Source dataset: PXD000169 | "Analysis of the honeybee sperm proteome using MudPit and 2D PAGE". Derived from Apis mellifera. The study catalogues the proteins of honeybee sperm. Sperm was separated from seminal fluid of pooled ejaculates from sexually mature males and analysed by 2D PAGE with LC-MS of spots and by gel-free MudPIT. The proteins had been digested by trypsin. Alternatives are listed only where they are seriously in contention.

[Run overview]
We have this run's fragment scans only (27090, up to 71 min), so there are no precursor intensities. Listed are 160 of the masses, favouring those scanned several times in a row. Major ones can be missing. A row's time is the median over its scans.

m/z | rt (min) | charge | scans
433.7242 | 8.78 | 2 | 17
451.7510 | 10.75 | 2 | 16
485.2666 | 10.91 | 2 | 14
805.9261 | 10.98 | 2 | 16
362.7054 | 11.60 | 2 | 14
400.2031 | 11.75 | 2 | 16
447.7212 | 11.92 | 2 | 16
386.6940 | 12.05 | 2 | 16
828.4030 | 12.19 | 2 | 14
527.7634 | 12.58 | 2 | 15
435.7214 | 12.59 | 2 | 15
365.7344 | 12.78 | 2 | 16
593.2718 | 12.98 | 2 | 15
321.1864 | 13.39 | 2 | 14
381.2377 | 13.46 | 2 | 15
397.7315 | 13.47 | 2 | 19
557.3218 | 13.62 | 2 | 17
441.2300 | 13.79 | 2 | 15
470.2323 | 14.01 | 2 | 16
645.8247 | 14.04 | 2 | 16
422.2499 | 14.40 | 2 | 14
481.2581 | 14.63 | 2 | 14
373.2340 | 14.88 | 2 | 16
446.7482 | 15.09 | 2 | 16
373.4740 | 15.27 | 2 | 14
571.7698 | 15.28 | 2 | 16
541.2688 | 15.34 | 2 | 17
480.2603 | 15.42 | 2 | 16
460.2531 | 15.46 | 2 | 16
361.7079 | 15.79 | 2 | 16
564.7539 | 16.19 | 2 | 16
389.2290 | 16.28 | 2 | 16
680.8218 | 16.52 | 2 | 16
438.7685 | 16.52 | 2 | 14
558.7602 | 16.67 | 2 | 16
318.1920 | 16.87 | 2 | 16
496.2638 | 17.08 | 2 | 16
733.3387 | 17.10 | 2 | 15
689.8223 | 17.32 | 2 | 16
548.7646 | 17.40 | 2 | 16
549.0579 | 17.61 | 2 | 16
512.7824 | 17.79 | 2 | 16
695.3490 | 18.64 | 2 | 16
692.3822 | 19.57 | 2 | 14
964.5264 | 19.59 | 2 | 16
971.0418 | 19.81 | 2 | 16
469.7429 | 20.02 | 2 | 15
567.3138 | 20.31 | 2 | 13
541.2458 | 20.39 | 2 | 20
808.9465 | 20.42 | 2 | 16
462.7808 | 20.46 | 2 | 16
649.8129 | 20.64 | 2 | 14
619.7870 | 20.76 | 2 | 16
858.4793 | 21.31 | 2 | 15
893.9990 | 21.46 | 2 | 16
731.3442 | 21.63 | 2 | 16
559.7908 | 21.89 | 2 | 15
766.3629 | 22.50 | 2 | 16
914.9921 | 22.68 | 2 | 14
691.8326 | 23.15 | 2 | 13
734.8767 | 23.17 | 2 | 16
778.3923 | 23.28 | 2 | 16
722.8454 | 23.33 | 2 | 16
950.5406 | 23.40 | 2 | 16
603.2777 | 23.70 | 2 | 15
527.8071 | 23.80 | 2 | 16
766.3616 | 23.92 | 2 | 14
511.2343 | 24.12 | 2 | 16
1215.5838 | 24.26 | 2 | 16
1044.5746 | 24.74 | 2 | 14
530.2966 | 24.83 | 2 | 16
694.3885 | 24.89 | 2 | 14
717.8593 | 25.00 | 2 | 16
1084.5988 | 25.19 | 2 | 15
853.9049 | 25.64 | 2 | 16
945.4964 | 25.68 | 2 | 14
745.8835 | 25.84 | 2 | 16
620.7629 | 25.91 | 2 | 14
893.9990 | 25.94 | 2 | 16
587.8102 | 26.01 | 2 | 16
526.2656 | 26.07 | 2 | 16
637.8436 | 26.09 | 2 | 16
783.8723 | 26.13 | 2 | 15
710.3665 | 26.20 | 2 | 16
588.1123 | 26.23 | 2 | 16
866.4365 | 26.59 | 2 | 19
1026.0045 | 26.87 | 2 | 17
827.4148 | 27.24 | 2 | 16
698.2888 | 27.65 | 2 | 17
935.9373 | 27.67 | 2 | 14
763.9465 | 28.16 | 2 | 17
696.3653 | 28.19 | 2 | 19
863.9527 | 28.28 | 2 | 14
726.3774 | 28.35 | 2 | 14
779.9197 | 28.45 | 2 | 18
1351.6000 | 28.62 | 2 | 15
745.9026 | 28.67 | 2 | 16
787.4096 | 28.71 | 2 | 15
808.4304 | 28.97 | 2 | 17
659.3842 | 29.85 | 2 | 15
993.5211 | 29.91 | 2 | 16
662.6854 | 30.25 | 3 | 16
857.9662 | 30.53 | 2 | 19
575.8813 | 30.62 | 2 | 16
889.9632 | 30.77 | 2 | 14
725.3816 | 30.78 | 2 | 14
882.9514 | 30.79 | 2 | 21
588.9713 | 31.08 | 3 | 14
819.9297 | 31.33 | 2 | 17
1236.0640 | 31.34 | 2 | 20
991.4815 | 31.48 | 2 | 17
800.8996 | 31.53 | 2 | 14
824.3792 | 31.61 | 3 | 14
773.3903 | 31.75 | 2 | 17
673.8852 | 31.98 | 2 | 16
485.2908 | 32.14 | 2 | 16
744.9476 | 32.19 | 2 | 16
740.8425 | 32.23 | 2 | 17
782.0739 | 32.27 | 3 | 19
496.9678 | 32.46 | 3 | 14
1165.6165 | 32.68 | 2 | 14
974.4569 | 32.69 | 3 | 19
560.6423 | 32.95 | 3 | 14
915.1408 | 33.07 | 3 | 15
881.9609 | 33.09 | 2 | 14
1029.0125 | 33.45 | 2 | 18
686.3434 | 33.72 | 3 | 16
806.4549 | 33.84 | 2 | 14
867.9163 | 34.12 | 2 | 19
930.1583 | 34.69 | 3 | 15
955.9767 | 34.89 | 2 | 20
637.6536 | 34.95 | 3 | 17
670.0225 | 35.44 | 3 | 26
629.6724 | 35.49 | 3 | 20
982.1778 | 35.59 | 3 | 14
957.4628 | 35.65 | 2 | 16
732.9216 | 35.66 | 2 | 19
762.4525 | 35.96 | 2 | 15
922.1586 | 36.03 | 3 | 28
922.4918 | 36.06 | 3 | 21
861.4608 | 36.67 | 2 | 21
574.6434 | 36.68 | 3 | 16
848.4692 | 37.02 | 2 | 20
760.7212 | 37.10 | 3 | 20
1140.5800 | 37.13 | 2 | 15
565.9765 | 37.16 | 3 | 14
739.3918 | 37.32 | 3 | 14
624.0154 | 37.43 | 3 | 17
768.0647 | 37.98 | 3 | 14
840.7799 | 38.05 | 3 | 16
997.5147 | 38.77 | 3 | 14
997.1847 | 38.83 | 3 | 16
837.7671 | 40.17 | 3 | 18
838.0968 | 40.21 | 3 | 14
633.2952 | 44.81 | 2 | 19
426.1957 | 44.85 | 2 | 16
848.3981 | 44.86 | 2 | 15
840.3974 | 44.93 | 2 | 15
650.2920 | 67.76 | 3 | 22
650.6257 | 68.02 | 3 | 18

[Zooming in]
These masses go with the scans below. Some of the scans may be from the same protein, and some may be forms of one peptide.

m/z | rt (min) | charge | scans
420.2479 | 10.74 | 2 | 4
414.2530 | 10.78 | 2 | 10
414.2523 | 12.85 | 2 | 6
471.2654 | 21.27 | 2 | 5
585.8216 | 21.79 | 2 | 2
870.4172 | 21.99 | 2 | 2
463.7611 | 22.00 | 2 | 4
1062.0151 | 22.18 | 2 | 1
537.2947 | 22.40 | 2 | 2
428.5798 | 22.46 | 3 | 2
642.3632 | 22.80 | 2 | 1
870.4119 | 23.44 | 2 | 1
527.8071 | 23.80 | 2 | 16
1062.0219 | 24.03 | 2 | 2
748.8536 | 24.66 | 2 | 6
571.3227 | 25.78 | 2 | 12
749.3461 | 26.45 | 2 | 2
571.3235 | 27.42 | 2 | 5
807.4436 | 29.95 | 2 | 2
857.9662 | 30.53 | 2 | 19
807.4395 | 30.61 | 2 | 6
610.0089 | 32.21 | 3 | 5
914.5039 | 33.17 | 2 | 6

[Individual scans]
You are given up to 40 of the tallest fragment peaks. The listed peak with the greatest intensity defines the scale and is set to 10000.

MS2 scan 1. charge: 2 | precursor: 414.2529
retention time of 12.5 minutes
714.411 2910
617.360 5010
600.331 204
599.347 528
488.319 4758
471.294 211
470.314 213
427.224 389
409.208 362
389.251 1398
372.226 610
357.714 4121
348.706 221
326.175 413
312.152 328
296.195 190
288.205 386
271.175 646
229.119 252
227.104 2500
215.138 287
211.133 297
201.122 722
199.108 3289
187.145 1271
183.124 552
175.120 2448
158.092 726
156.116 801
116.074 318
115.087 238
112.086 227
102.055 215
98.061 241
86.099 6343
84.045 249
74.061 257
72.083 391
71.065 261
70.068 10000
Proposed sequence: IPEVTIR [confident, 99%]
Source protein: L-2-hydroxyglutarate dehydrogenase, mitochondrial (410999, A0A7M7GZX1)
Fragment matches: 175.120 (y1); 288.205 (y2); 389.251 (y3); 488.319 (y4); 617.360 (y5); 714.411 (y6); 357.714 (y6++); 158.092 (y1-NH3); 271.175 (y2-NH3); 372.226 (y3-NH3); 470.314 (y4-H2O); 471.294 (y4-NH3); 599.347 (y5-H2O); 600.331 (y5-NH3); 348.706 (y6-H2O++); 187.145 (internal-TI-CO); 199.108 (internal-PE-CO); 201.122 (internal-VT); 215.138 (internal-TI); 227.104 (internal-PE); 229.119 (internal-EV); 326.175 (internal-PEV); 427.224 (internal-PEVT); 72.083 (imm V); 74.061 (imm T); 84.045 (imm E-H2O); 86.099 (imm L/I); 102.055 (imm E); 112.086 (imm R-NH3)

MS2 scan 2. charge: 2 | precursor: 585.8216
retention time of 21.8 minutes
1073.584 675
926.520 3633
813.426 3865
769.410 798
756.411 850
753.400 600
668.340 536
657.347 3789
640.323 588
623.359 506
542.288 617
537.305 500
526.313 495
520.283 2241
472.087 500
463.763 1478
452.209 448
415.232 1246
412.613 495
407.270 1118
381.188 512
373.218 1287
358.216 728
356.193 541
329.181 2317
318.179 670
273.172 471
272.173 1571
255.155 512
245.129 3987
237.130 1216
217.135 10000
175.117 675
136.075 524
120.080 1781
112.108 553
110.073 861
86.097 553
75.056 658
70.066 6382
Proposed sequence: PFLGVHFTPR [confident, 99%]
Source protein: L-2-hydroxyglutarate dehydrogenase, mitochondrial (410999, A0A7M7GZX1)
Fragment matches: 175.117 (y1); 272.173 (y2); 373.218 (y3); 520.283 (y4); 657.347 (y5); 329.181 (y5++); 756.411 (y6); 813.426 (y7); 926.520 (y8); 463.763 (y8++); 1073.584 (y9); 537.305 (y9++); 245.129 (b2); 358.216 (b3); 415.232 (b4); 356.193 (y3-NH3); 640.323 (y5-NH3); 217.135 (a2); 237.130 (internal-VH); 318.179 (internal-FLG); 70.066 (imm P); 86.097 (imm L/I); 110.073 (imm H); 120.080 (imm F); 273.172 (y2 13C)

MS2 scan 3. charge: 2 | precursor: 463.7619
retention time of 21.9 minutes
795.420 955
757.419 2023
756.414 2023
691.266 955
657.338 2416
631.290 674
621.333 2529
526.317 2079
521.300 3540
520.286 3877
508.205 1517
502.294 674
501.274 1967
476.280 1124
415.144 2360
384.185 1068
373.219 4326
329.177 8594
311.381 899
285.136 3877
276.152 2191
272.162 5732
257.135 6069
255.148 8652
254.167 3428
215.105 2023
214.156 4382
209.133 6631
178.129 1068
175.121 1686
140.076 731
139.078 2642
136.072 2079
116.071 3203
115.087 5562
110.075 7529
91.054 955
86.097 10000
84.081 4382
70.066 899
Compared with scan 2, the neutral mass is about 244.12 Da lighter. The peaks in common include that scan's y1, y3, y4, y5, y5++ and y6.
Proposed sequence: LGVHFTPR [confident, 99%]
Source protein: L-2-hydroxyglutarate dehydrogenase, mitochondrial (410999, A0A7M7GZX1)
Fragment matches: 175.121 (y1); 373.219 (y3); 520.286 (y4); 657.338 (y5); 329.177 (y5++); 756.414 (y6); 255.148 (y2-NH3); 795.420 (y7-H2O); 70.066 (imm P); 86.097 (imm L/I)

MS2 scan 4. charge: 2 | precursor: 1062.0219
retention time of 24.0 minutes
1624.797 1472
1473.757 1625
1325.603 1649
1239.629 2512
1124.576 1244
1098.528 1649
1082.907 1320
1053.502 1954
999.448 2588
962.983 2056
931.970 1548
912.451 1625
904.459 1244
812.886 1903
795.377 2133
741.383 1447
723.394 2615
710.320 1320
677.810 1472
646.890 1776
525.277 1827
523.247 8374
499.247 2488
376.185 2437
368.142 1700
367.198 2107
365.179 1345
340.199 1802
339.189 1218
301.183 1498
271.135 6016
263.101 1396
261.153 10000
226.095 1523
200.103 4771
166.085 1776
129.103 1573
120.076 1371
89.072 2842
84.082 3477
Proposed sequence: AQALDKNGNLVDDFVFDGGK [confident, 99%]
Source protein: L-2-hydroxyglutarate dehydrogenase, mitochondrial (410999, A0A7M7GZX1)
Fragment matches: 261.153 (y3); 376.185 (y4); 523.247 (y5); 999.448 (y9); 1098.528 (y10); 1325.603 (y12); 1624.797 (y15); 812.886 (y15++); 200.103 (b2); 271.135 (b3); 499.247 (b5); 741.383 (b7); 912.451 (b9); 1124.576 (b11); 1239.629 (b12); 677.810 (b13++); 931.970 (b17++); 129.103 (y1-H2O); 367.198 (b4-NH3); 723.394 (b7-H2O); 1053.502 (precursor-NH3++); 263.101 (internal-DF); 84.082 (imm K-NH3)

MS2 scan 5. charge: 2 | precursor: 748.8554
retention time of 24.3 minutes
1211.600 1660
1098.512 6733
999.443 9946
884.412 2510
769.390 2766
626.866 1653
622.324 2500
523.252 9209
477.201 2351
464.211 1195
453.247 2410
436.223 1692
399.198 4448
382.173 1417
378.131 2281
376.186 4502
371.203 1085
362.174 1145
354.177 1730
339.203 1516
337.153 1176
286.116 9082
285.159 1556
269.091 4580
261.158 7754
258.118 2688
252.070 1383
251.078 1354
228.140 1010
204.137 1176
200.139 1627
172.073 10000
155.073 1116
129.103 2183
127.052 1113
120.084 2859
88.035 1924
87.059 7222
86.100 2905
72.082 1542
Compared with scan 4, this peptide measures about 626.33 Da lighter. The peaks in common include that scan's y3, y4, y5, y9 and y10. Shifted by that mass: scan 4's b9 to 286.116 (b3 here).
Proposed sequence: NGNLVDDFVFDGGK [confident, 99%]
Source protein: L-2-hydroxyglutarate dehydrogenase, mitochondrial (410999, A0A7M7GZX1)
Fragment matches: 204.137 (y2); 261.158 (y3); 376.186 (y4); 523.252 (y5); 622.324 (y6); 769.390 (y7); 884.412 (y8); 999.443 (y9); 1098.512 (y10); 1211.600 (y11); 172.073 (b2); 286.116 (b3); 399.198 (b4); 129.103 (y1-H2O); 269.091 (b3-NH3); 382.173 (b4-NH3); 87.059 (a1); 258.118 (a3); 371.203 (a4); 285.159 (internal-GNL); 362.174 (internal-DFV); 378.131 (internal-DDF); 477.201 (internal-VDDF); 72.082 (imm V)

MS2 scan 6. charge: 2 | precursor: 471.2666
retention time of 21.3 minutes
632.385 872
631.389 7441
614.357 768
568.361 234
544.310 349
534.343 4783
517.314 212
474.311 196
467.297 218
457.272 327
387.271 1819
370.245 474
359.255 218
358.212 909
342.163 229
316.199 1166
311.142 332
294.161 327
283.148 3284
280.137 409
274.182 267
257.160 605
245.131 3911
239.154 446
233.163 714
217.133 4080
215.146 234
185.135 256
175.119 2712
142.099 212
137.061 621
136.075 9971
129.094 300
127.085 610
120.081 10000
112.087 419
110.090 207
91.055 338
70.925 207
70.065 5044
Proposed sequence: FYPFIVR [confident, 99%]
Source protein: L-2-hydroxyglutarate dehydrogenase, mitochondrial (410999, A0A7M7GZX1)
Fragment matches: 175.119 (y1); 274.182 (y2); 387.271 (y3); 534.343 (y4); 631.389 (y5); 316.199 (y5++); 311.142 (b2); 257.160 (y2-NH3); 370.245 (y3-NH3); 517.314 (y4-NH3); 614.357 (y5-NH3); 283.148 (a2); 217.133 (internal-PF-CO); 245.131 (internal-PF); 358.212 (internal-PFI); 70.065 (imm P); 112.087 (imm R-NH3); 120.081 (imm F); 136.075 (imm Y); 632.385 (y5 13C)

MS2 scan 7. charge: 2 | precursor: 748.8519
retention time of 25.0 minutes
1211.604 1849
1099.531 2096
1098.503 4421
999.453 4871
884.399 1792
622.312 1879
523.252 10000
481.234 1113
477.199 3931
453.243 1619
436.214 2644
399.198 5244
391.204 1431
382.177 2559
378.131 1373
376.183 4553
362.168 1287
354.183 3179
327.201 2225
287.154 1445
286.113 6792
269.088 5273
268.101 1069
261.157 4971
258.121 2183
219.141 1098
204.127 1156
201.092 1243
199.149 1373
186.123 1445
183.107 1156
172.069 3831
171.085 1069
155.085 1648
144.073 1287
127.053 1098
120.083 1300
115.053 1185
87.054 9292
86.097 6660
The same precursor as scan 5. Recurring here: scan 5's y3, y4, y5, y6, y8, y9, y10 and y11.
Proposed sequence: NGNLVDDFVFDGGK [confident, 99%]
Source protein: L-2-hydroxyglutarate dehydrogenase, mitochondrial (410999, A0A7M7GZX1)
Fragment matches: 204.127 (y2); 261.157 (y3); 376.183 (y4); 523.252 (y5); 622.312 (y6); 884.399 (y8); 999.453 (y9); 1098.503 (y10); 1211.604 (y11); 172.069 (b2); 286.113 (b3); 399.198 (b4); 186.123 (y2-H2O); 268.101 (b3-H2O); 269.088 (b3-NH3); 382.177 (b4-NH3); 481.234 (b5-NH3); 87.054 (a1); 144.073 (a2); 258.121 (a3); 327.201 (internal-NLV); 362.168 (internal-DFV); 378.131 (internal-DDF); 477.199 (internal-VDDF); 86.097 (imm L/I); 120.083 (imm F)

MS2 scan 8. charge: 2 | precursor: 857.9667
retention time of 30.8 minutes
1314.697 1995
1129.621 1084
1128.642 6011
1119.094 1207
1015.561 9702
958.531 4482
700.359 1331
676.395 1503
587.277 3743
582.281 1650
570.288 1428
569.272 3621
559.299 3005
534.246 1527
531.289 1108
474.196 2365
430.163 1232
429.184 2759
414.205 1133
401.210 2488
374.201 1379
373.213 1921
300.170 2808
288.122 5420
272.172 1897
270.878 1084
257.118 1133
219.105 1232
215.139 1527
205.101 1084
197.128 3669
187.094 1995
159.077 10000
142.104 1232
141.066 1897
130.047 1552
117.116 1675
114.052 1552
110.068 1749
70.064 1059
Proposed sequence: TGEIWLGPNAVLAFAR [fairly confident, 90%]
Source protein: L-2-hydroxyglutarate dehydrogenase, mitochondrial (410999, A0A7M7GZX1)
Fragment matches: 676.395 (y6); 958.531 (y9); 1015.561 (y10); 1128.642 (y11); 1314.697 (y12); 159.077 (b2); 288.122 (b3); 401.210 (b4); 587.277 (b5); 700.359 (b6); 141.066 (b2-H2O); 569.272 (b5-H2O); 272.172 (internal-IW-CO); 300.170 (internal-IW); 70.064 (imm P)

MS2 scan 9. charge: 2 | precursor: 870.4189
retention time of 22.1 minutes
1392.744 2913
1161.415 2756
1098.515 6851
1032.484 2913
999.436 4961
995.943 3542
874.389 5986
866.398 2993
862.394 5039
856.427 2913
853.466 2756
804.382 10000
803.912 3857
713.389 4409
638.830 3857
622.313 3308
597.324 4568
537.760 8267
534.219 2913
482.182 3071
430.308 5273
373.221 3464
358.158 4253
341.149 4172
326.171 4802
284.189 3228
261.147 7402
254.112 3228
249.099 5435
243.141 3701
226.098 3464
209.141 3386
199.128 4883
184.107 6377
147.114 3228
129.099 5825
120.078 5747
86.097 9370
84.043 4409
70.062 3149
Compared with scan 5, this peptide measures about 243.13 Da heavier. Shared peaks include scan 5's y6, y9 and y10.
Proposed sequence: DKNGNLVDDFVFDGGK [fairly confident, 90%]
Source protein: L-2-hydroxyglutarate dehydrogenase, mitochondrial (410999, A0A7M7GZX1)
Fragment matches: 147.114 (y1); 261.147 (y3); 622.313 (y6); 999.436 (y9); 1098.515 (y10); 358.158 (b3); 856.427 (b8); 129.099 (y1-H2O); 243.141 (y3-H2O); 866.398 (y8-H2O); 803.912 (y15-H2O++); 804.382 (y15-NH3++); 341.149 (b3-NH3); 86.097 (imm L/I); 120.078 (imm F)

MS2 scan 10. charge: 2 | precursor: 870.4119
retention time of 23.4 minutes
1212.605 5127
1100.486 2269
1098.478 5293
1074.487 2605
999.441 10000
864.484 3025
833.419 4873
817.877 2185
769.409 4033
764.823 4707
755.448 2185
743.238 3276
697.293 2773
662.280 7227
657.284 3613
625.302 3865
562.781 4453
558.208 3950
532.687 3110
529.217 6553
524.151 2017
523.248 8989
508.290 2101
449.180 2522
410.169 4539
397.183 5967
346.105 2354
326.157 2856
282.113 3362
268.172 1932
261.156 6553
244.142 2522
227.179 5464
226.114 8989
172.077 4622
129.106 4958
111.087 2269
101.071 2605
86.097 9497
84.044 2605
Compared with scan 5, this peptide measures about 243.11 Da heavier. Recurring here: that scan's y3, y5 and y9. Moved by the same mass: that scan's b3 to 529.217 (b5 here).
Proposed sequence: DKNGNLVDDFVFDGGK [fairly confident, 90%]
Source protein: L-2-hydroxyglutarate dehydrogenase, mitochondrial (410999, A0A7M7GZX1)
Fragment matches: 261.156 (y3); 523.248 (y5); 769.409 (y7); 999.441 (y9); 1098.478 (y10); 529.217 (b5); 226.114 (b2-H2O); 397.183 (b4-H2O); 625.302 (b6-NH3); 1100.486 (b10-H2O); 86.097 (imm L/I)

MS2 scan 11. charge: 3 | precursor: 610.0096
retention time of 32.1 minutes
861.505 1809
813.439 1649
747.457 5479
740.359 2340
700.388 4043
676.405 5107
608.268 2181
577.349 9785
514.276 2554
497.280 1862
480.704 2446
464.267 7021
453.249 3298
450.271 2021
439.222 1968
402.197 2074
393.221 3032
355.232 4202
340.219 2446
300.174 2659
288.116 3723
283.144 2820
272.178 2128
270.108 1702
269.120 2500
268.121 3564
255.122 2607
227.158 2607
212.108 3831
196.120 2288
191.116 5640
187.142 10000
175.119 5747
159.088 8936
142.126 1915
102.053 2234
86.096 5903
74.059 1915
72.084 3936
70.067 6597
Proposed sequence: ITGEIWLGPNAVLAFAR [confident, 99%]
Source protein: L-2-hydroxyglutarate dehydrogenase, mitochondrial (410999, A0A7M7GZX1)
Fragment matches: 175.119 (y1); 393.221 (y3); 464.267 (y4); 577.349 (y5); 676.405 (y6); 747.457 (y7); 861.505 (y8); 514.276 (b5); 700.388 (b6); 813.439 (b7); 187.142 (a2); 212.108 (internal-PN); 269.120 (internal-GPN); 270.108 (internal-TGE-H2O); 272.178 (internal-IW-CO); 283.144 (internal-PNA); 288.116 (internal-TGE); 300.174 (internal-IW); 355.232 (internal-AVLA); 70.067 (imm P); 72.084 (imm V); 74.059 (imm T); 86.096 (imm L/I); 102.053 (imm E)

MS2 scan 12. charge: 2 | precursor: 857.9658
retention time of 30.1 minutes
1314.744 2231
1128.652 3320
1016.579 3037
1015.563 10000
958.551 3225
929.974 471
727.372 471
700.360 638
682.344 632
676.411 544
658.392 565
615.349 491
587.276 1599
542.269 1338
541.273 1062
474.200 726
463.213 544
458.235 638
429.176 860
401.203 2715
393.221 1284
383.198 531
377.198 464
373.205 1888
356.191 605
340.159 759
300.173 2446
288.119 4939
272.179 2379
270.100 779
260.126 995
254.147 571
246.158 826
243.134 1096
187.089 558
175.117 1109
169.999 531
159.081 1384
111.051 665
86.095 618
Same precursor as scan 8. Recurring here: that scan's b3, b4, b5, b6, y6, y9, y10 and y11.
Proposed sequence: TGEIWLGPNAVLAFAR [confident, 99%]
Source protein: L-2-hydroxyglutarate dehydrogenase, mitochondrial (410999, A0A7M7GZX1)
Fragment matches: 175.117 (y1); 246.158 (y2); 393.221 (y3); 676.411 (y6); 958.551 (y9); 1015.563 (y10); 1128.652 (y11); 1314.744 (y12); 159.081 (b2); 288.119 (b3); 401.203 (b4); 587.276 (b5); 700.360 (b6); 270.100 (b3-H2O); 383.198 (b4-H2O); 682.344 (b6-H2O); 260.126 (a3); 373.205 (a4); 243.134 (internal-EI); 272.179 (internal-IW-CO); 300.173 (internal-IW); 340.159 (internal-GPNA); 86.095 (imm L/I); 1016.579 (y10 13C)

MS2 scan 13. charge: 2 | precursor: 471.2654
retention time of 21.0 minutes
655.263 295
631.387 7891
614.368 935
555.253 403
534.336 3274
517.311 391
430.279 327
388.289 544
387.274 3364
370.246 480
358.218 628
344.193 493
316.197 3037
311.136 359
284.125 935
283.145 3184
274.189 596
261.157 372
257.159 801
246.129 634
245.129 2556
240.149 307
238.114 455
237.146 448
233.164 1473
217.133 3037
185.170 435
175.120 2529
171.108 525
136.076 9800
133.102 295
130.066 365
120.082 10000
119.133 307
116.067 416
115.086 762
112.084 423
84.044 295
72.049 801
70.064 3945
Same precursor as scan 6 and at about the same time. The peaks in common include scan 6's b2, y1, y2, y3, y4, y5 and y5++.
Proposed sequence: FYPFIVR [confident, 99%]
Source protein: L-2-hydroxyglutarate dehydrogenase, mitochondrial (410999, A0A7M7GZX1)
Fragment matches: 175.120 (y1); 274.189 (y2); 387.274 (y3); 534.336 (y4); 631.387 (y5); 316.197 (y5++); 311.136 (b2); 555.253 (b4); 257.159 (y2-NH3); 370.246 (y3-NH3); 517.311 (y4-NH3); 614.368 (y5-NH3); 283.145 (a2); 217.133 (internal-PF-CO); 233.164 (internal-FI-CO); 245.129 (internal-PF); 261.157 (internal-FI); 70.064 (imm P); 112.084 (imm R-NH3); 120.082 (imm F); 136.076 (imm Y); 246.129 (internal-PF 13C)

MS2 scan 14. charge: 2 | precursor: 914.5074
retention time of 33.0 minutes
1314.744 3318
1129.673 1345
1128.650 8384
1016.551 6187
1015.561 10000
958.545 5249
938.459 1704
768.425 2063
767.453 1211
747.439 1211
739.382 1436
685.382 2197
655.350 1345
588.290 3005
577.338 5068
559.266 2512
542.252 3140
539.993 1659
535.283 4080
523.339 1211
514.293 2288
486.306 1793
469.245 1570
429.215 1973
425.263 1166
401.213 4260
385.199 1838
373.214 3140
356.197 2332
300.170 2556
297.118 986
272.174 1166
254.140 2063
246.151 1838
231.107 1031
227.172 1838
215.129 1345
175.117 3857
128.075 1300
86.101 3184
Same neutral mass as scan 11, in a different charge state. Recurring here: that scan's y1, y5 and y7.
Proposed sequence: ITGEIWLGPNAVLAFAR [confident, 99%]
Source protein: L-2-hydroxyglutarate dehydrogenase, mitochondrial (410999, A0A7M7GZX1)
Fragment matches: 175.117 (y1); 246.151 (y2); 577.338 (y5); 747.439 (y7); 958.545 (y9); 1015.561 (y10); 1128.650 (y11); 1314.744 (y12); 401.213 (b4); 514.293 (b5); 254.140 (b3-H2O); 272.174 (internal-IW-CO); 300.170 (internal-IW); 429.215 (internal-EIW); 1016.551 (y10 13C)

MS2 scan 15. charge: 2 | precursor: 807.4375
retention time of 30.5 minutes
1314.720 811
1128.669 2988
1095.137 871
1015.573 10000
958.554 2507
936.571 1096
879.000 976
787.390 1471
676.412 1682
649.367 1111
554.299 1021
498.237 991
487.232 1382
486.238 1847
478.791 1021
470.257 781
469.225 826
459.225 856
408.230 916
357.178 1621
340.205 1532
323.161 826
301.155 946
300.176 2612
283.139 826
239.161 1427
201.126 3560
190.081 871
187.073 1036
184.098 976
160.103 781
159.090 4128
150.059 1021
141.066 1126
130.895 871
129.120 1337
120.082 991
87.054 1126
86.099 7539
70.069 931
Relative to scan 12, the neutral mass is about 101.06 Da lighter. The peaks in common include that scan's y6, y9, y10, y11 and y12.
Proposed sequence: GEIWLGPNAVLAFAR [fairly confident, 90%]
Source protein: L-2-hydroxyglutarate dehydrogenase, mitochondrial (410999, A0A7M7GZX1)
Fragment matches: 676.412 (y6); 958.554 (y9); 1015.573 (y10); 1128.669 (y11); 1314.720 (y12); 187.073 (b2); 486.238 (b4); 649.367 (y12-NH3++); 283.139 (internal-PNA); 300.176 (internal-IW); 86.099 (imm L/I); 87.054 (imm N); 120.082 (imm F); 159.090 (imm W)

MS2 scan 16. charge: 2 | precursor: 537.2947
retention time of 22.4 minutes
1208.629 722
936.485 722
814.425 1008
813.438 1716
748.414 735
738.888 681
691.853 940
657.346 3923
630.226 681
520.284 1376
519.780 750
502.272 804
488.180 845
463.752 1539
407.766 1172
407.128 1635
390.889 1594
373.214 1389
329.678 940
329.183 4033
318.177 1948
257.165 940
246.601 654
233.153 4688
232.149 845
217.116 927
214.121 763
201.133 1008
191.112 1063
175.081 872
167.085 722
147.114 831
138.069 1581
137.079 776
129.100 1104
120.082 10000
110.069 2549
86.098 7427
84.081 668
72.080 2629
Against scan 2, this peptide measures about 97.05 Da lighter. The peaks in common include scan 2's y3, y4, y5, y5++, y7 and y8++. Moved by the same mass: scan 2's b4 to 318.177 (b3 here).
Proposed sequence: FLGVHFTPR [confident, 99%]
Source protein: L-2-hydroxyglutarate dehydrogenase, mitochondrial (410999, A0A7M7GZX1)
Fragment matches: 373.214 (y3); 520.284 (y4); 657.346 (y5); 329.183 (y5++); 813.438 (y7); 463.752 (y8++); 318.177 (b3); 502.272 (y4-H2O); 72.080 (imm V); 86.098 (imm L/I); 110.069 (imm H); 120.082 (imm F); 329.678 (y5++ 13C)

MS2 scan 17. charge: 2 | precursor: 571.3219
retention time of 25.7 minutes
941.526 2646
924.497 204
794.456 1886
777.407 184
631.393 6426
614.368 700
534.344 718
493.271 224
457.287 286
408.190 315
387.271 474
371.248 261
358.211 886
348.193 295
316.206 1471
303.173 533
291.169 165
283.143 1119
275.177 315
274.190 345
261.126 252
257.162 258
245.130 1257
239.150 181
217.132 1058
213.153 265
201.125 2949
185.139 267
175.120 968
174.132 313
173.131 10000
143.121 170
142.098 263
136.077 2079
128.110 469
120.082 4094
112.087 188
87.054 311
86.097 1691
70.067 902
Compared with scan 6, the neutral mass is about 200.11 Da heavier. The peaks in common include that scan's y1, y2, y3, y4, y5 and y5++.
Proposed sequence: SIFYPFIVR [confident, 99%]
Source protein: L-2-hydroxyglutarate dehydrogenase, mitochondrial (410999, A0A7M7GZX1)
Fragment matches: 175.120 (y1); 274.190 (y2); 387.271 (y3); 534.344 (y4); 631.393 (y5); 316.206 (y5++); 794.456 (y6); 941.526 (y7); 201.125 (b2); 348.193 (b3); 257.162 (y2-NH3); 614.368 (y5-NH3); 924.497 (y7-NH3); 173.131 (a2); 217.132 (internal-PF-CO); 245.130 (internal-PF); 261.126 (internal-YP); 358.211 (internal-PFI); 408.190 (internal-FYP); 457.287 (internal-PFIV); 70.067 (imm P); 86.097 (imm L/I); 112.087 (imm R-NH3); 120.082 (imm F); 136.077 (imm Y); 174.132 (a2 13C)

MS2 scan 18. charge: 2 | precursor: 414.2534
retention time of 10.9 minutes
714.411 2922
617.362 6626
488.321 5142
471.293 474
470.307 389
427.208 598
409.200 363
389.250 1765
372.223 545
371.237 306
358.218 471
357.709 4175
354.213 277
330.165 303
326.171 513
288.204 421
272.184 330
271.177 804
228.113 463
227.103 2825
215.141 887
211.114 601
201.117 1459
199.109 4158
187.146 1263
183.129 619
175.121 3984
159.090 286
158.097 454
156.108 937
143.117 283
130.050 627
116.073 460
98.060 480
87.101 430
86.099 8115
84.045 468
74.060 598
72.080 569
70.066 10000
The same precursor as scan 1, but 2 min earlier. Shared peaks include scan 1's y1, y2, y3, y4, y5, y6 and y6++.
Proposed sequence: IPEVTIR [confident, 99%]
Source protein: L-2-hydroxyglutarate dehydrogenase, mitochondrial (410999, A0A7M7GZX1)
Fragment matches: 175.121 (y1); 288.204 (y2); 389.250 (y3); 488.321 (y4); 617.362 (y5); 714.411 (y6); 357.709 (y6++); 158.097 (y1-NH3); 271.177 (y2-NH3); 371.237 (y3-H2O); 372.223 (y3-NH3); 470.307 (y4-H2O); 471.293 (y4-NH3); 187.146 (internal-TI-CO); 199.109 (internal-PE-CO); 215.141 (internal-TI); 227.103 (internal-PE); 326.171 (internal-PEV); 330.165 (internal-EVT); 70.066 (imm P); 72.080 (imm V); 74.060 (imm T); 84.045 (imm E-H2O); 86.099 (imm L/I); 87.101 (imm L/I 13C); 272.184 (y2-NH3 13C)

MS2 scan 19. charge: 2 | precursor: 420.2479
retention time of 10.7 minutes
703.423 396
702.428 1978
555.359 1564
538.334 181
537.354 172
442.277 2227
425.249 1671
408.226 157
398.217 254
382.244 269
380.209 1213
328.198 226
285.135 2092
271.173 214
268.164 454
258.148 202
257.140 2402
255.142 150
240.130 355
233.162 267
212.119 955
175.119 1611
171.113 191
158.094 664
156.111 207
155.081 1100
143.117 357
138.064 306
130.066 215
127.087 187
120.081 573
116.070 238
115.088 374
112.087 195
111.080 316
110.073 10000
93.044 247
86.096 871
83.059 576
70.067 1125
Proposed sequence: HFIPGLR [confident, 99%]
Source protein: L-2-hydroxyglutarate dehydrogenase, mitochondrial (410999, A0A7M7GZX1)
Fragment matches: 175.119 (y1); 442.277 (y4); 555.359 (y5); 702.428 (y6); 285.135 (b2); 398.217 (b3); 158.094 (y1-NH3); 271.173 (y2-NH3); 328.198 (y3-NH3); 425.249 (y4-NH3); 538.334 (y5-NH3); 380.209 (b3-H2O); 257.140 (a2); 127.087 (internal-PG-CO); 143.117 (internal-GL-CO); 155.081 (internal-PG); 171.113 (internal-GL); 268.164 (internal-IPG); 86.096 (imm L/I); 110.073 (imm H); 112.087 (imm R-NH3); 120.081 (imm F); 258.148 (a2 13C); 703.423 (y6 13C)

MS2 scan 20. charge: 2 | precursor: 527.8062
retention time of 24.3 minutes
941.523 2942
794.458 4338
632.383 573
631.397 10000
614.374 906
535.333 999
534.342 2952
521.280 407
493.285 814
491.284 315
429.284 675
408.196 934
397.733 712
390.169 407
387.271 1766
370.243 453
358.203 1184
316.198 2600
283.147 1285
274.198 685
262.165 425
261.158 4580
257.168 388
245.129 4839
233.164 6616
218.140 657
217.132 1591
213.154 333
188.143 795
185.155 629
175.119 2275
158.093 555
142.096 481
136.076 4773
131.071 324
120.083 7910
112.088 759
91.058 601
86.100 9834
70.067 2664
Compared with scan 17, the neutral mass is about 87.03 Da lighter. Shared peaks include that scan's y1, y3, y4, y5, y5++, y6 and y7. Shifted by that mass: that scan's b3 to 261.158 (b2 here).
Proposed sequence: IFYPFIVR [confident, 99%]
Source protein: L-2-hydroxyglutarate dehydrogenase, mitochondrial (410999, A0A7M7GZX1)
Fragment matches: 175.119 (y1); 387.271 (y3); 534.342 (y4); 631.397 (y5); 316.198 (y5++); 794.458 (y6); 397.733 (y6++); 941.523 (y7); 261.158 (b2); 521.280 (b4); 158.093 (y1-NH3); 257.168 (y2-NH3); 370.243 (y3-NH3); 614.374 (y5-NH3); 233.164 (a2); 493.285 (a4); 217.132 (internal-PF-CO); 245.129 (internal-PF); 408.196 (internal-FYP); 70.067 (imm P); 112.088 (imm R-NH3); 120.083 (imm F); 136.076 (imm Y); 262.165 (b2 13C)

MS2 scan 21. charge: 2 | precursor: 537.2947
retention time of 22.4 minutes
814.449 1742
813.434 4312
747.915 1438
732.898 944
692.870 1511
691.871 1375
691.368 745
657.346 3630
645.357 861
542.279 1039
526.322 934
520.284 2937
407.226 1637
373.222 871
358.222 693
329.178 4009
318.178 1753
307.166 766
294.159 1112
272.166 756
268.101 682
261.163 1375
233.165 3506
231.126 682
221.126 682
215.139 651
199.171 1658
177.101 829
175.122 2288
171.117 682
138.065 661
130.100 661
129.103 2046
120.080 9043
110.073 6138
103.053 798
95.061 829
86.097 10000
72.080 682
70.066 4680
Same precursor as scan 16 and at about the same time. Shared peaks include that scan's b3, y3, y4, y5, y5++ and y7.
Proposed sequence: FLGVHFTPR [confident, 99%]
Source protein: L-2-hydroxyglutarate dehydrogenase, mitochondrial (410999, A0A7M7GZX1)
Fragment matches: 175.122 (y1); 272.166 (y2); 373.222 (y3); 520.284 (y4); 657.346 (y5); 329.178 (y5++); 813.434 (y7); 407.226 (y7++); 261.163 (b2); 318.178 (b3); 233.165 (a2); 294.159 (internal-GVH); 70.066 (imm P); 72.080 (imm V); 86.097 (imm L/I); 110.073 (imm H); 120.080 (imm F); 814.449 (y7 13C)

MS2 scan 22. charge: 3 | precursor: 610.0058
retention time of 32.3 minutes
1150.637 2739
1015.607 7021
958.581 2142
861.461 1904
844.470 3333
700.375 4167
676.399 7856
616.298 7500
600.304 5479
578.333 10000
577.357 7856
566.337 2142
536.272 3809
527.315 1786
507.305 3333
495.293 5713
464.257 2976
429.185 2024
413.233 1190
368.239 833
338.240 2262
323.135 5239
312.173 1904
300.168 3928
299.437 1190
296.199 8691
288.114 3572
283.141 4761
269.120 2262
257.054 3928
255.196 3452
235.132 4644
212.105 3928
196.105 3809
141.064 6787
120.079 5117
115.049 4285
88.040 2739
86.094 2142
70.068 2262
The same precursor as scan 11 and at about the same time. Shared peaks include scan 11's b6, y4, y5 and y6.
Proposed sequence: ITGEIWLGPNAVLAFAR [fairly confident, 90%]
Source protein: L-2-hydroxyglutarate dehydrogenase, mitochondrial (410999, A0A7M7GZX1)
Fragment matches: 464.257 (y4); 577.357 (y5); 676.399 (y6); 861.461 (y8); 958.581 (y9); 1015.607 (y10); 700.375 (b6); 844.470 (y8-NH3); 283.141 (internal-PNA); 495.293 (internal-PNAVL); 566.337 (internal-PNAVLA); 70.068 (imm P); 86.094 (imm L/I); 120.079 (imm F)

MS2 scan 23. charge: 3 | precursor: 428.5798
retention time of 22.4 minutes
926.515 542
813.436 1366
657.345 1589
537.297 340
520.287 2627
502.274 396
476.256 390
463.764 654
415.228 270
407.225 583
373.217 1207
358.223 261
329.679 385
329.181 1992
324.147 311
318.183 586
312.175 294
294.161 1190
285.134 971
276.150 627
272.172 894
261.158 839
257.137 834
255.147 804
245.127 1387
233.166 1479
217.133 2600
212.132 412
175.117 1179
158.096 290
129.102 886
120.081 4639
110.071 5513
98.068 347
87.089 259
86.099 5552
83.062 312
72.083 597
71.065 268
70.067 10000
Compared with scan 2, the neutral mass is about 113.09 Da heavier. Shared peaks include scan 2's y3, y4, y5, y5++, y7, y8, y8++ and y9++.
Proposed sequence: LPFLGVHFTPR [confident, 99%]
Source protein: L-2-hydroxyglutarate dehydrogenase, mitochondrial (410999, A0A7M7GZX1)
Fragment matches: 175.117 (y1); 272.172 (y2); 373.217 (y3); 520.287 (y4); 657.345 (y5); 329.181 (y5++); 813.436 (y7); 407.225 (y7++); 926.515 (y8); 463.764 (y8++); 537.297 (y9++); 158.096 (y1-NH3); 255.147 (y2-NH3); 502.274 (y4-H2O); 217.133 (internal-PF-CO); 233.166 (internal-FL-CO); 245.127 (internal-PF); 257.137 (internal-HF-CO); 261.158 (internal-FL); 285.134 (internal-HF); 294.161 (internal-GVH); 318.183 (internal-FLG); 415.228 (internal-PFLG); 70.067 (imm P); 72.083 (imm V); 86.099 (imm L/I); 110.071 (imm H); 120.081 (imm F); 329.679 (y5++ 13C)

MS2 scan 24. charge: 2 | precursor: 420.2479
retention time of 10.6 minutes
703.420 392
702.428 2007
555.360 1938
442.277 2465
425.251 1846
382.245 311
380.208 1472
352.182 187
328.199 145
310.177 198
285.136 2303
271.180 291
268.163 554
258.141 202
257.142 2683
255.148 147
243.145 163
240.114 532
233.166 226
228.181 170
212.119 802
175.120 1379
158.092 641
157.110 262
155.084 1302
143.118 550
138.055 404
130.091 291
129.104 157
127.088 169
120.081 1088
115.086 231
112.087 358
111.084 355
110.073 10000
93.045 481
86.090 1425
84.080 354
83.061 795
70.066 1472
Same precursor as scan 19 and at about the same time. Shared peaks include that scan's b2, y1, y4, y5 and y6.
Proposed sequence: HFIPGLR [confident, 99%]
Source protein: L-2-hydroxyglutarate dehydrogenase, mitochondrial (410999, A0A7M7GZX1)
Fragment matches: 175.120 (y1); 442.277 (y4); 555.360 (y5); 702.428 (y6); 285.136 (b2); 157.110 (y1-H2O); 158.092 (y1-NH3); 271.180 (y2-NH3); 328.199 (y3-NH3); 425.251 (y4-NH3); 380.208 (b3-H2O); 257.142 (a2); 127.088 (internal-PG-CO); 155.084 (internal-PG); 268.163 (internal-IPG); 70.066 (imm P); 110.073 (imm H); 112.087 (imm R-NH3); 120.081 (imm F); 258.141 (a2 13C); 703.420 (y6 13C)

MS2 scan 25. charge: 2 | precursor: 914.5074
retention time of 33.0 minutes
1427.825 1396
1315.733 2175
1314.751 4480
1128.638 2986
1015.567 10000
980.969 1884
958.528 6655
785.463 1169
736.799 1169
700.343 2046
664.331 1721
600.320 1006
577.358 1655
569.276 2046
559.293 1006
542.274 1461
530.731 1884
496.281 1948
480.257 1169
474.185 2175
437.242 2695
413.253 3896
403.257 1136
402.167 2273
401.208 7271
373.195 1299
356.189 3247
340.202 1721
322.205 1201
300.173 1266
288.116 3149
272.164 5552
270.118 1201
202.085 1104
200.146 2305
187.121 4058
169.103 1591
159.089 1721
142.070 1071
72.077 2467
The same precursor as scan 14 and at about the same time. Recurring here: that scan's b4, y9, y10, y11 and y12.
Proposed sequence: ITGEIWLGPNAVLAFAR [fairly confident, 90%]
Source protein: L-2-hydroxyglutarate dehydrogenase, mitochondrial (410999, A0A7M7GZX1)
Fragment matches: 577.358 (y5); 958.528 (y9); 1015.567 (y10); 1128.638 (y11); 1314.751 (y12); 1427.825 (y13); 272.164 (b3); 401.208 (b4); 700.343 (b6); 496.281 (b5-H2O); 288.116 (internal-TGE); 300.173 (internal-IW); 413.253 (internal-IWL); 1315.733 (y12 13C)

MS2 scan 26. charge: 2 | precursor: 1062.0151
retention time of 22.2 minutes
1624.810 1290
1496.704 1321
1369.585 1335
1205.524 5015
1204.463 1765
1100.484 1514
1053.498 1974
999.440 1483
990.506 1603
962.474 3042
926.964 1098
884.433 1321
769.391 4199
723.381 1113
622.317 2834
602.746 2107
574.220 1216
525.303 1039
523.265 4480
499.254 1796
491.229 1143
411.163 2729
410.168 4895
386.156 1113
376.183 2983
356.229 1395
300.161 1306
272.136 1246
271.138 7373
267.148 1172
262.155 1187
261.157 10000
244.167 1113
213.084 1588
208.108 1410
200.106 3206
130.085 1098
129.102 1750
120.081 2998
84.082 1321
Same precursor as scan 4, but 2 min earlier. Recurring here: scan 4's b2, b3, b5, y3, y4, y9 and y15.
Proposed sequence: AQALDKNGNLVDDFVFDGGK [confident, 99%]
Source protein: L-2-hydroxyglutarate dehydrogenase, mitochondrial (410999, A0A7M7GZX1)
Fragment matches: 261.157 (y3); 376.183 (y4); 523.265 (y5); 622.317 (y6); 769.391 (y7); 884.433 (y8); 999.440 (y9); 1496.704 (y14); 1624.810 (y15); 926.964 (y17++); 962.474 (y18++); 200.106 (b2); 271.138 (b3); 499.254 (b5); 129.102 (y1-H2O); 130.085 (y1-NH3); 723.381 (b7-H2O); 1053.498 (precursor-NH3++); 300.161 (internal-ALD); 84.082 (imm K-NH3); 120.081 (imm F); 272.136 (b3 13C)

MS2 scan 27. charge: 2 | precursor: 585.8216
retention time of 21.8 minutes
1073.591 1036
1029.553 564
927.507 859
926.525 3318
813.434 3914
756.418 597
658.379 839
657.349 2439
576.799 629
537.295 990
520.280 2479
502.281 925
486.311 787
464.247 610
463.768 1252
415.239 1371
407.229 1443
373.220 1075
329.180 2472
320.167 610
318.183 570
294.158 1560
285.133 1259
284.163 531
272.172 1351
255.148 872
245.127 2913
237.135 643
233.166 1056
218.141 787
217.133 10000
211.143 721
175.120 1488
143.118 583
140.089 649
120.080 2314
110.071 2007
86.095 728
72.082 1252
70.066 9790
The same precursor as scan 2 and at about the same time. Recurring here: that scan's y5, y5++, y6, y7, y8, y8++, y9 and y9++.
Proposed sequence: PFLGVHFTPR [confident, 99%]
Source protein: L-2-hydroxyglutarate dehydrogenase, mitochondrial (410999, A0A7M7GZX1)
Fragment matches: 175.120 (y1); 272.172 (y2); 373.220 (y3); 520.280 (y4); 657.349 (y5); 329.180 (y5++); 756.418 (y6); 813.434 (y7); 407.229 (y7++); 926.525 (y8); 463.768 (y8++); 1073.591 (y9); 537.295 (y9++); 245.127 (b2); 415.239 (b4); 255.148 (y2-NH3); 502.281 (y4-H2O); 320.167 (y5-H2O++); 217.133 (a2); 237.135 (internal-VH); 285.133 (internal-HF); 294.158 (internal-GVH); 318.183 (internal-FLG); 70.066 (imm P); 72.082 (imm V); 86.095 (imm L/I); 110.071 (imm H); 120.080 (imm F); 218.141 (a2 13C)

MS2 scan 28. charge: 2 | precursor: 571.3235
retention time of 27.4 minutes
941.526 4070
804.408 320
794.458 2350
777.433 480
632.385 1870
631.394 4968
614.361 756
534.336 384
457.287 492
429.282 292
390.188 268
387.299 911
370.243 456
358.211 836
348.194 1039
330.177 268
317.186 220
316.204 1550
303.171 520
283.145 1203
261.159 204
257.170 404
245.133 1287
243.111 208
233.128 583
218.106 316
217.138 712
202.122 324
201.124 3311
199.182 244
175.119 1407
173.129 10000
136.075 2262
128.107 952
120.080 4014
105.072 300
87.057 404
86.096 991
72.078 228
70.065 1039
The same precursor as scan 17, but 2 min later. Recurring here: scan 17's b2, b3, y1, y4, y5, y5++, y6 and y7.
Proposed sequence: SIFYPFIVR [confident, 99%]
Source protein: L-2-hydroxyglutarate dehydrogenase, mitochondrial (410999, A0A7M7GZX1)
Fragment matches: 175.119 (y1); 534.336 (y4); 631.394 (y5); 316.204 (y5++); 794.458 (y6); 941.526 (y7); 201.124 (b2); 348.194 (b3); 370.243 (y3-NH3); 614.361 (y5-NH3); 777.433 (y6-NH3); 173.129 (a2); 217.138 (internal-PF-CO); 245.133 (internal-PF); 261.159 (internal-IF); 358.211 (internal-PFI); 457.287 (internal-PFIV); 70.065 (imm P); 86.096 (imm L/I); 120.080 (imm F); 136.075 (imm Y)

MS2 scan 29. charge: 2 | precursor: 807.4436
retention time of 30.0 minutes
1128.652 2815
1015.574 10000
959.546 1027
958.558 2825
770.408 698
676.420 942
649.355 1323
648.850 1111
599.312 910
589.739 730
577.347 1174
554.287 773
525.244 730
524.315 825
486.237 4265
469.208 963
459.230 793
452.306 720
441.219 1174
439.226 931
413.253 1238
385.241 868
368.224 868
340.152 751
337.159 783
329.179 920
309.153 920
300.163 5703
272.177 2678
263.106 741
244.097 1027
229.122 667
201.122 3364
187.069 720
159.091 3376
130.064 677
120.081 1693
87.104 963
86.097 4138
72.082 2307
Same precursor as scan 15. Shared peaks include scan 15's b2, b4, y6, y9, y10 and y11.
Proposed sequence: GEIWLGPNAVLAFAR [confident, 99%]
Source protein: L-2-hydroxyglutarate dehydrogenase, mitochondrial (410999, A0A7M7GZX1)
Fragment matches: 577.347 (y5); 676.420 (y6); 958.558 (y9); 1015.574 (y10); 1128.652 (y11); 187.069 (b2); 300.163 (b3); 486.237 (b4); 599.312 (b5); 649.355 (y12-NH3++); 770.408 (y14-NH3++); 413.253 (internal-IWL); 72.082 (imm V); 86.097 (imm L/I); 120.081 (imm F); 159.091 (imm W); 959.546 (y9 13C)

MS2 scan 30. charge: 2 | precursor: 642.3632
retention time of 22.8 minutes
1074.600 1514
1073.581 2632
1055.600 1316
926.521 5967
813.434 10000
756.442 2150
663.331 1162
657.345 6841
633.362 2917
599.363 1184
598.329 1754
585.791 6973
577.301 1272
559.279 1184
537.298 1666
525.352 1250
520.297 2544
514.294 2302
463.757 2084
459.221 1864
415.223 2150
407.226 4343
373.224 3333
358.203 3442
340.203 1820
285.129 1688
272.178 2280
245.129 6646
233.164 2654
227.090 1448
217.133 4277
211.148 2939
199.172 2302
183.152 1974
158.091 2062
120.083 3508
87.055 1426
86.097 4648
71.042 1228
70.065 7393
Same neutral mass as scan 23, at another charge and at about the same time. The peaks in common include scan 23's y3, y4, y5, y7, y7++, y8, y8++ and y9++.
Proposed sequence: LPFLGVHFTPR [confident, 99%]
Source protein: L-2-hydroxyglutarate dehydrogenase, mitochondrial (410999, A0A7M7GZX1)
Fragment matches: 272.178 (y2); 373.224 (y3); 520.297 (y4); 657.345 (y5); 756.442 (y6); 813.434 (y7); 407.226 (y7++); 926.521 (y8); 463.757 (y8++); 1073.581 (y9); 537.298 (y9++); 211.148 (b2); 358.203 (b3); 158.091 (y1-NH3); 1055.600 (y9-H2O); 577.301 (y10-NH3++); 340.203 (b3-H2O); 183.152 (a2); 633.362 (precursor-H2O++); 217.133 (internal-PF-CO); 245.129 (internal-PF); 70.065 (imm P); 86.097 (imm L/I); 120.083 (imm F); 1074.600 (y9 13C)

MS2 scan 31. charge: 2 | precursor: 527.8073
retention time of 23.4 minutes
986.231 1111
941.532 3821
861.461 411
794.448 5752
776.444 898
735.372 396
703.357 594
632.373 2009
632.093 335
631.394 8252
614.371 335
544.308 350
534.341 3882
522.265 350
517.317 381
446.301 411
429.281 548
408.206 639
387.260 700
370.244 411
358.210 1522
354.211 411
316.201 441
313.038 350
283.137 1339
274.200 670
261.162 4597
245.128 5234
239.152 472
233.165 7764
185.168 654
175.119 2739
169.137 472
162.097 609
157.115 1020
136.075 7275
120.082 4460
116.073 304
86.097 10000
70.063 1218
The same precursor as scan 20. The peaks in common include that scan's b2, y1, y4, y5, y5++, y6 and y7.
Proposed sequence: IFYPFIVR [confident, 99%]
Source protein: L-2-hydroxyglutarate dehydrogenase, mitochondrial (410999, A0A7M7GZX1)
Fragment matches: 175.119 (y1); 534.341 (y4); 631.394 (y5); 316.201 (y5++); 794.448 (y6); 941.532 (y7); 261.162 (b2); 370.244 (y3-NH3); 517.317 (y4-NH3); 614.371 (y5-NH3); 233.165 (a2); 245.128 (internal-PF); 358.210 (internal-PFI); 70.063 (imm P); 86.097 (imm L/I); 120.082 (imm F); 136.075 (imm Y)

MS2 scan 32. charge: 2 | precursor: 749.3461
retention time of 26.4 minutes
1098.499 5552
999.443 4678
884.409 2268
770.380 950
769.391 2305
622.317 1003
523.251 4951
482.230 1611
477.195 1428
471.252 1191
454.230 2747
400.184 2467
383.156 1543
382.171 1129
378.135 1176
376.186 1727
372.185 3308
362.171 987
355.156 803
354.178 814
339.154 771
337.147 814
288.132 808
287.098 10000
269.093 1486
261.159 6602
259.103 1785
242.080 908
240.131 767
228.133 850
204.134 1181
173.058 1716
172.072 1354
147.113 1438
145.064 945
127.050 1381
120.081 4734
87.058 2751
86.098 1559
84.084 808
Relative to scan 5, this peptide measures about 0.98 Da heavier. Shared peaks include that scan's y3, y4, y5, y6, y7, y8, y9 and y10. Moved by the same mass: scan 5's b2 to 173.058, b3 to 287.098, b4 to 400.184.
Proposed sequence: N[Deamidated]GNLVDDFVFDGGK [leaning, 65%]; or NGN[Deamidated]LVDDFVFDGGK [doubtful, 35%]
Source protein: L-2-hydroxyglutarate dehydrogenase, mitochondrial (410999, A0A7M7GZX1)
Fragment matches for the first candidate: 147.113 (y1); 204.134 (y2); 261.159 (y3); 376.186 (y4); 523.251 (y5); 622.317 (y6); 769.391 (y7); 884.409 (y8); 999.443 (y9); 1098.499 (y10); 173.058 (b2); 287.098 (b3); 400.184 (b4); 269.093 (b3-H2O); 382.171 (b4-H2O); 383.156 (b4-NH3); 482.230 (b5-NH3); 145.064 (a2); 259.103 (a3); 372.185 (a4); 172.072 (internal-GN); 228.133 (internal-NL); 362.171 (internal-DFV); 378.135 (internal-DDF); 477.195 (internal-VDDF); 84.084 (imm K-NH3); 86.098 (imm L/I); 87.058 (imm N); 120.081 (imm F)

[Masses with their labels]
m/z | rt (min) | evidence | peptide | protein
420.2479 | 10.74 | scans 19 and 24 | HFIPGLR | L-2-hydroxyglutarate dehydrogenase, mitochondrial (A0A7M7GZX1)
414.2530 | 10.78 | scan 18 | IPEVTIR | L-2-hydroxyglutarate dehydrogenase, mitochondrial (A0A7M7GZX1)
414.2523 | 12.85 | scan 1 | IPEVTIR | L-2-hydroxyglutarate dehydrogenase, mitochondrial (A0A7M7GZX1)
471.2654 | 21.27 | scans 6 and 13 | FYPFIVR | L-2-hydroxyglutarate dehydrogenase, mitochondrial (A0A7M7GZX1)
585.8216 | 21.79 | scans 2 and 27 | PFLGVHFTPR | L-2-hydroxyglutarate dehydrogenase, mitochondrial (A0A7M7GZX1)
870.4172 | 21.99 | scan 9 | DKNGNLVDDFVFDGGK | L-2-hydroxyglutarate dehydrogenase, mitochondrial (A0A7M7GZX1)
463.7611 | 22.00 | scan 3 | LGVHFTPR | L-2-hydroxyglutarate dehydrogenase, mitochondrial (A0A7M7GZX1)
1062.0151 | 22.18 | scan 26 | AQALDKNGNLVDDFVFDGGK | L-2-hydroxyglutarate dehydrogenase, mitochondrial (A0A7M7GZX1)
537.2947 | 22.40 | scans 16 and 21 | FLGVHFTPR | L-2-hydroxyglutarate dehydrogenase, mitochondrial (A0A7M7GZX1)
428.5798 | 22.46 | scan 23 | LPFLGVHFTPR | L-2-hydroxyglutarate dehydrogenase, mitochondrial (A0A7M7GZX1)
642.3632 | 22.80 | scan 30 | LPFLGVHFTPR | L-2-hydroxyglutarate dehydrogenase, mitochondrial (A0A7M7GZX1)
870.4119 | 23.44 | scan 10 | DKNGNLVDDFVFDGGK | L-2-hydroxyglutarate dehydrogenase, mitochondrial (A0A7M7GZX1)
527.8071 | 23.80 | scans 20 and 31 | IFYPFIVR | L-2-hydroxyglutarate dehydrogenase, mitochondrial (A0A7M7GZX1)
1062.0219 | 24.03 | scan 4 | AQALDKNGNLVDDFVFDGGK | L-2-hydroxyglutarate dehydrogenase, mitochondrial (A0A7M7GZX1)
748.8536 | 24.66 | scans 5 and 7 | NGNLVDDFVFDGGK | L-2-hydroxyglutarate dehydrogenase, mitochondrial (A0A7M7GZX1)
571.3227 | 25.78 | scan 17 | SIFYPFIVR | L-2-hydroxyglutarate dehydrogenase, mitochondrial (A0A7M7GZX1)
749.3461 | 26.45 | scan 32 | N[Deamidated]GNLVDDFVFDGGK (site uncertain) | L-2-hydroxyglutarate dehydrogenase, mitochondrial (A0A7M7GZX1)
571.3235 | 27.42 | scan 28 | SIFYPFIVR | L-2-hydroxyglutarate dehydrogenase, mitochondrial (A0A7M7GZX1)
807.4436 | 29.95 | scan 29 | GEIWLGPNAVLAFAR | L-2-hydroxyglutarate dehydrogenase, mitochondrial (A0A7M7GZX1)
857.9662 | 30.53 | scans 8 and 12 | TGEIWLGPNAVLAFAR | L-2-hydroxyglutarate dehydrogenase, mitochondrial (A0A7M7GZX1)
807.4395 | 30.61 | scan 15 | GEIWLGPNAVLAFAR | L-2-hydroxyglutarate dehydrogenase, mitochondrial (A0A7M7GZX1)
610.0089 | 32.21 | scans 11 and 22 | ITGEIWLGPNAVLAFAR | L-2-hydroxyglutarate dehydrogenase, mitochondrial (A0A7M7GZX1)
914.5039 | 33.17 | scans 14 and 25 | ITGEIWLGPNAVLAFAR | L-2-hydroxyglutarate dehydrogenase, mitochondrial (A0A7M7GZX1)

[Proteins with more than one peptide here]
- Scans 1, 2, 3, 4, 5, 6, 7, 8, 9, 10, 11, 12, 13, 14, 15, 16, 17, 18, 19, 20, 21, 22, 23, 24, 25, 26, 27, 28, 29, 30, 31 and 32: 15 peptides of L-2-hydroxyglutarate dehydrogenase, mitochondrial (410999, A0A7M7GZX1). These scans cover residues 299-326, 355-361, 366-374, 380-386 and 397-416 of its 454 residues.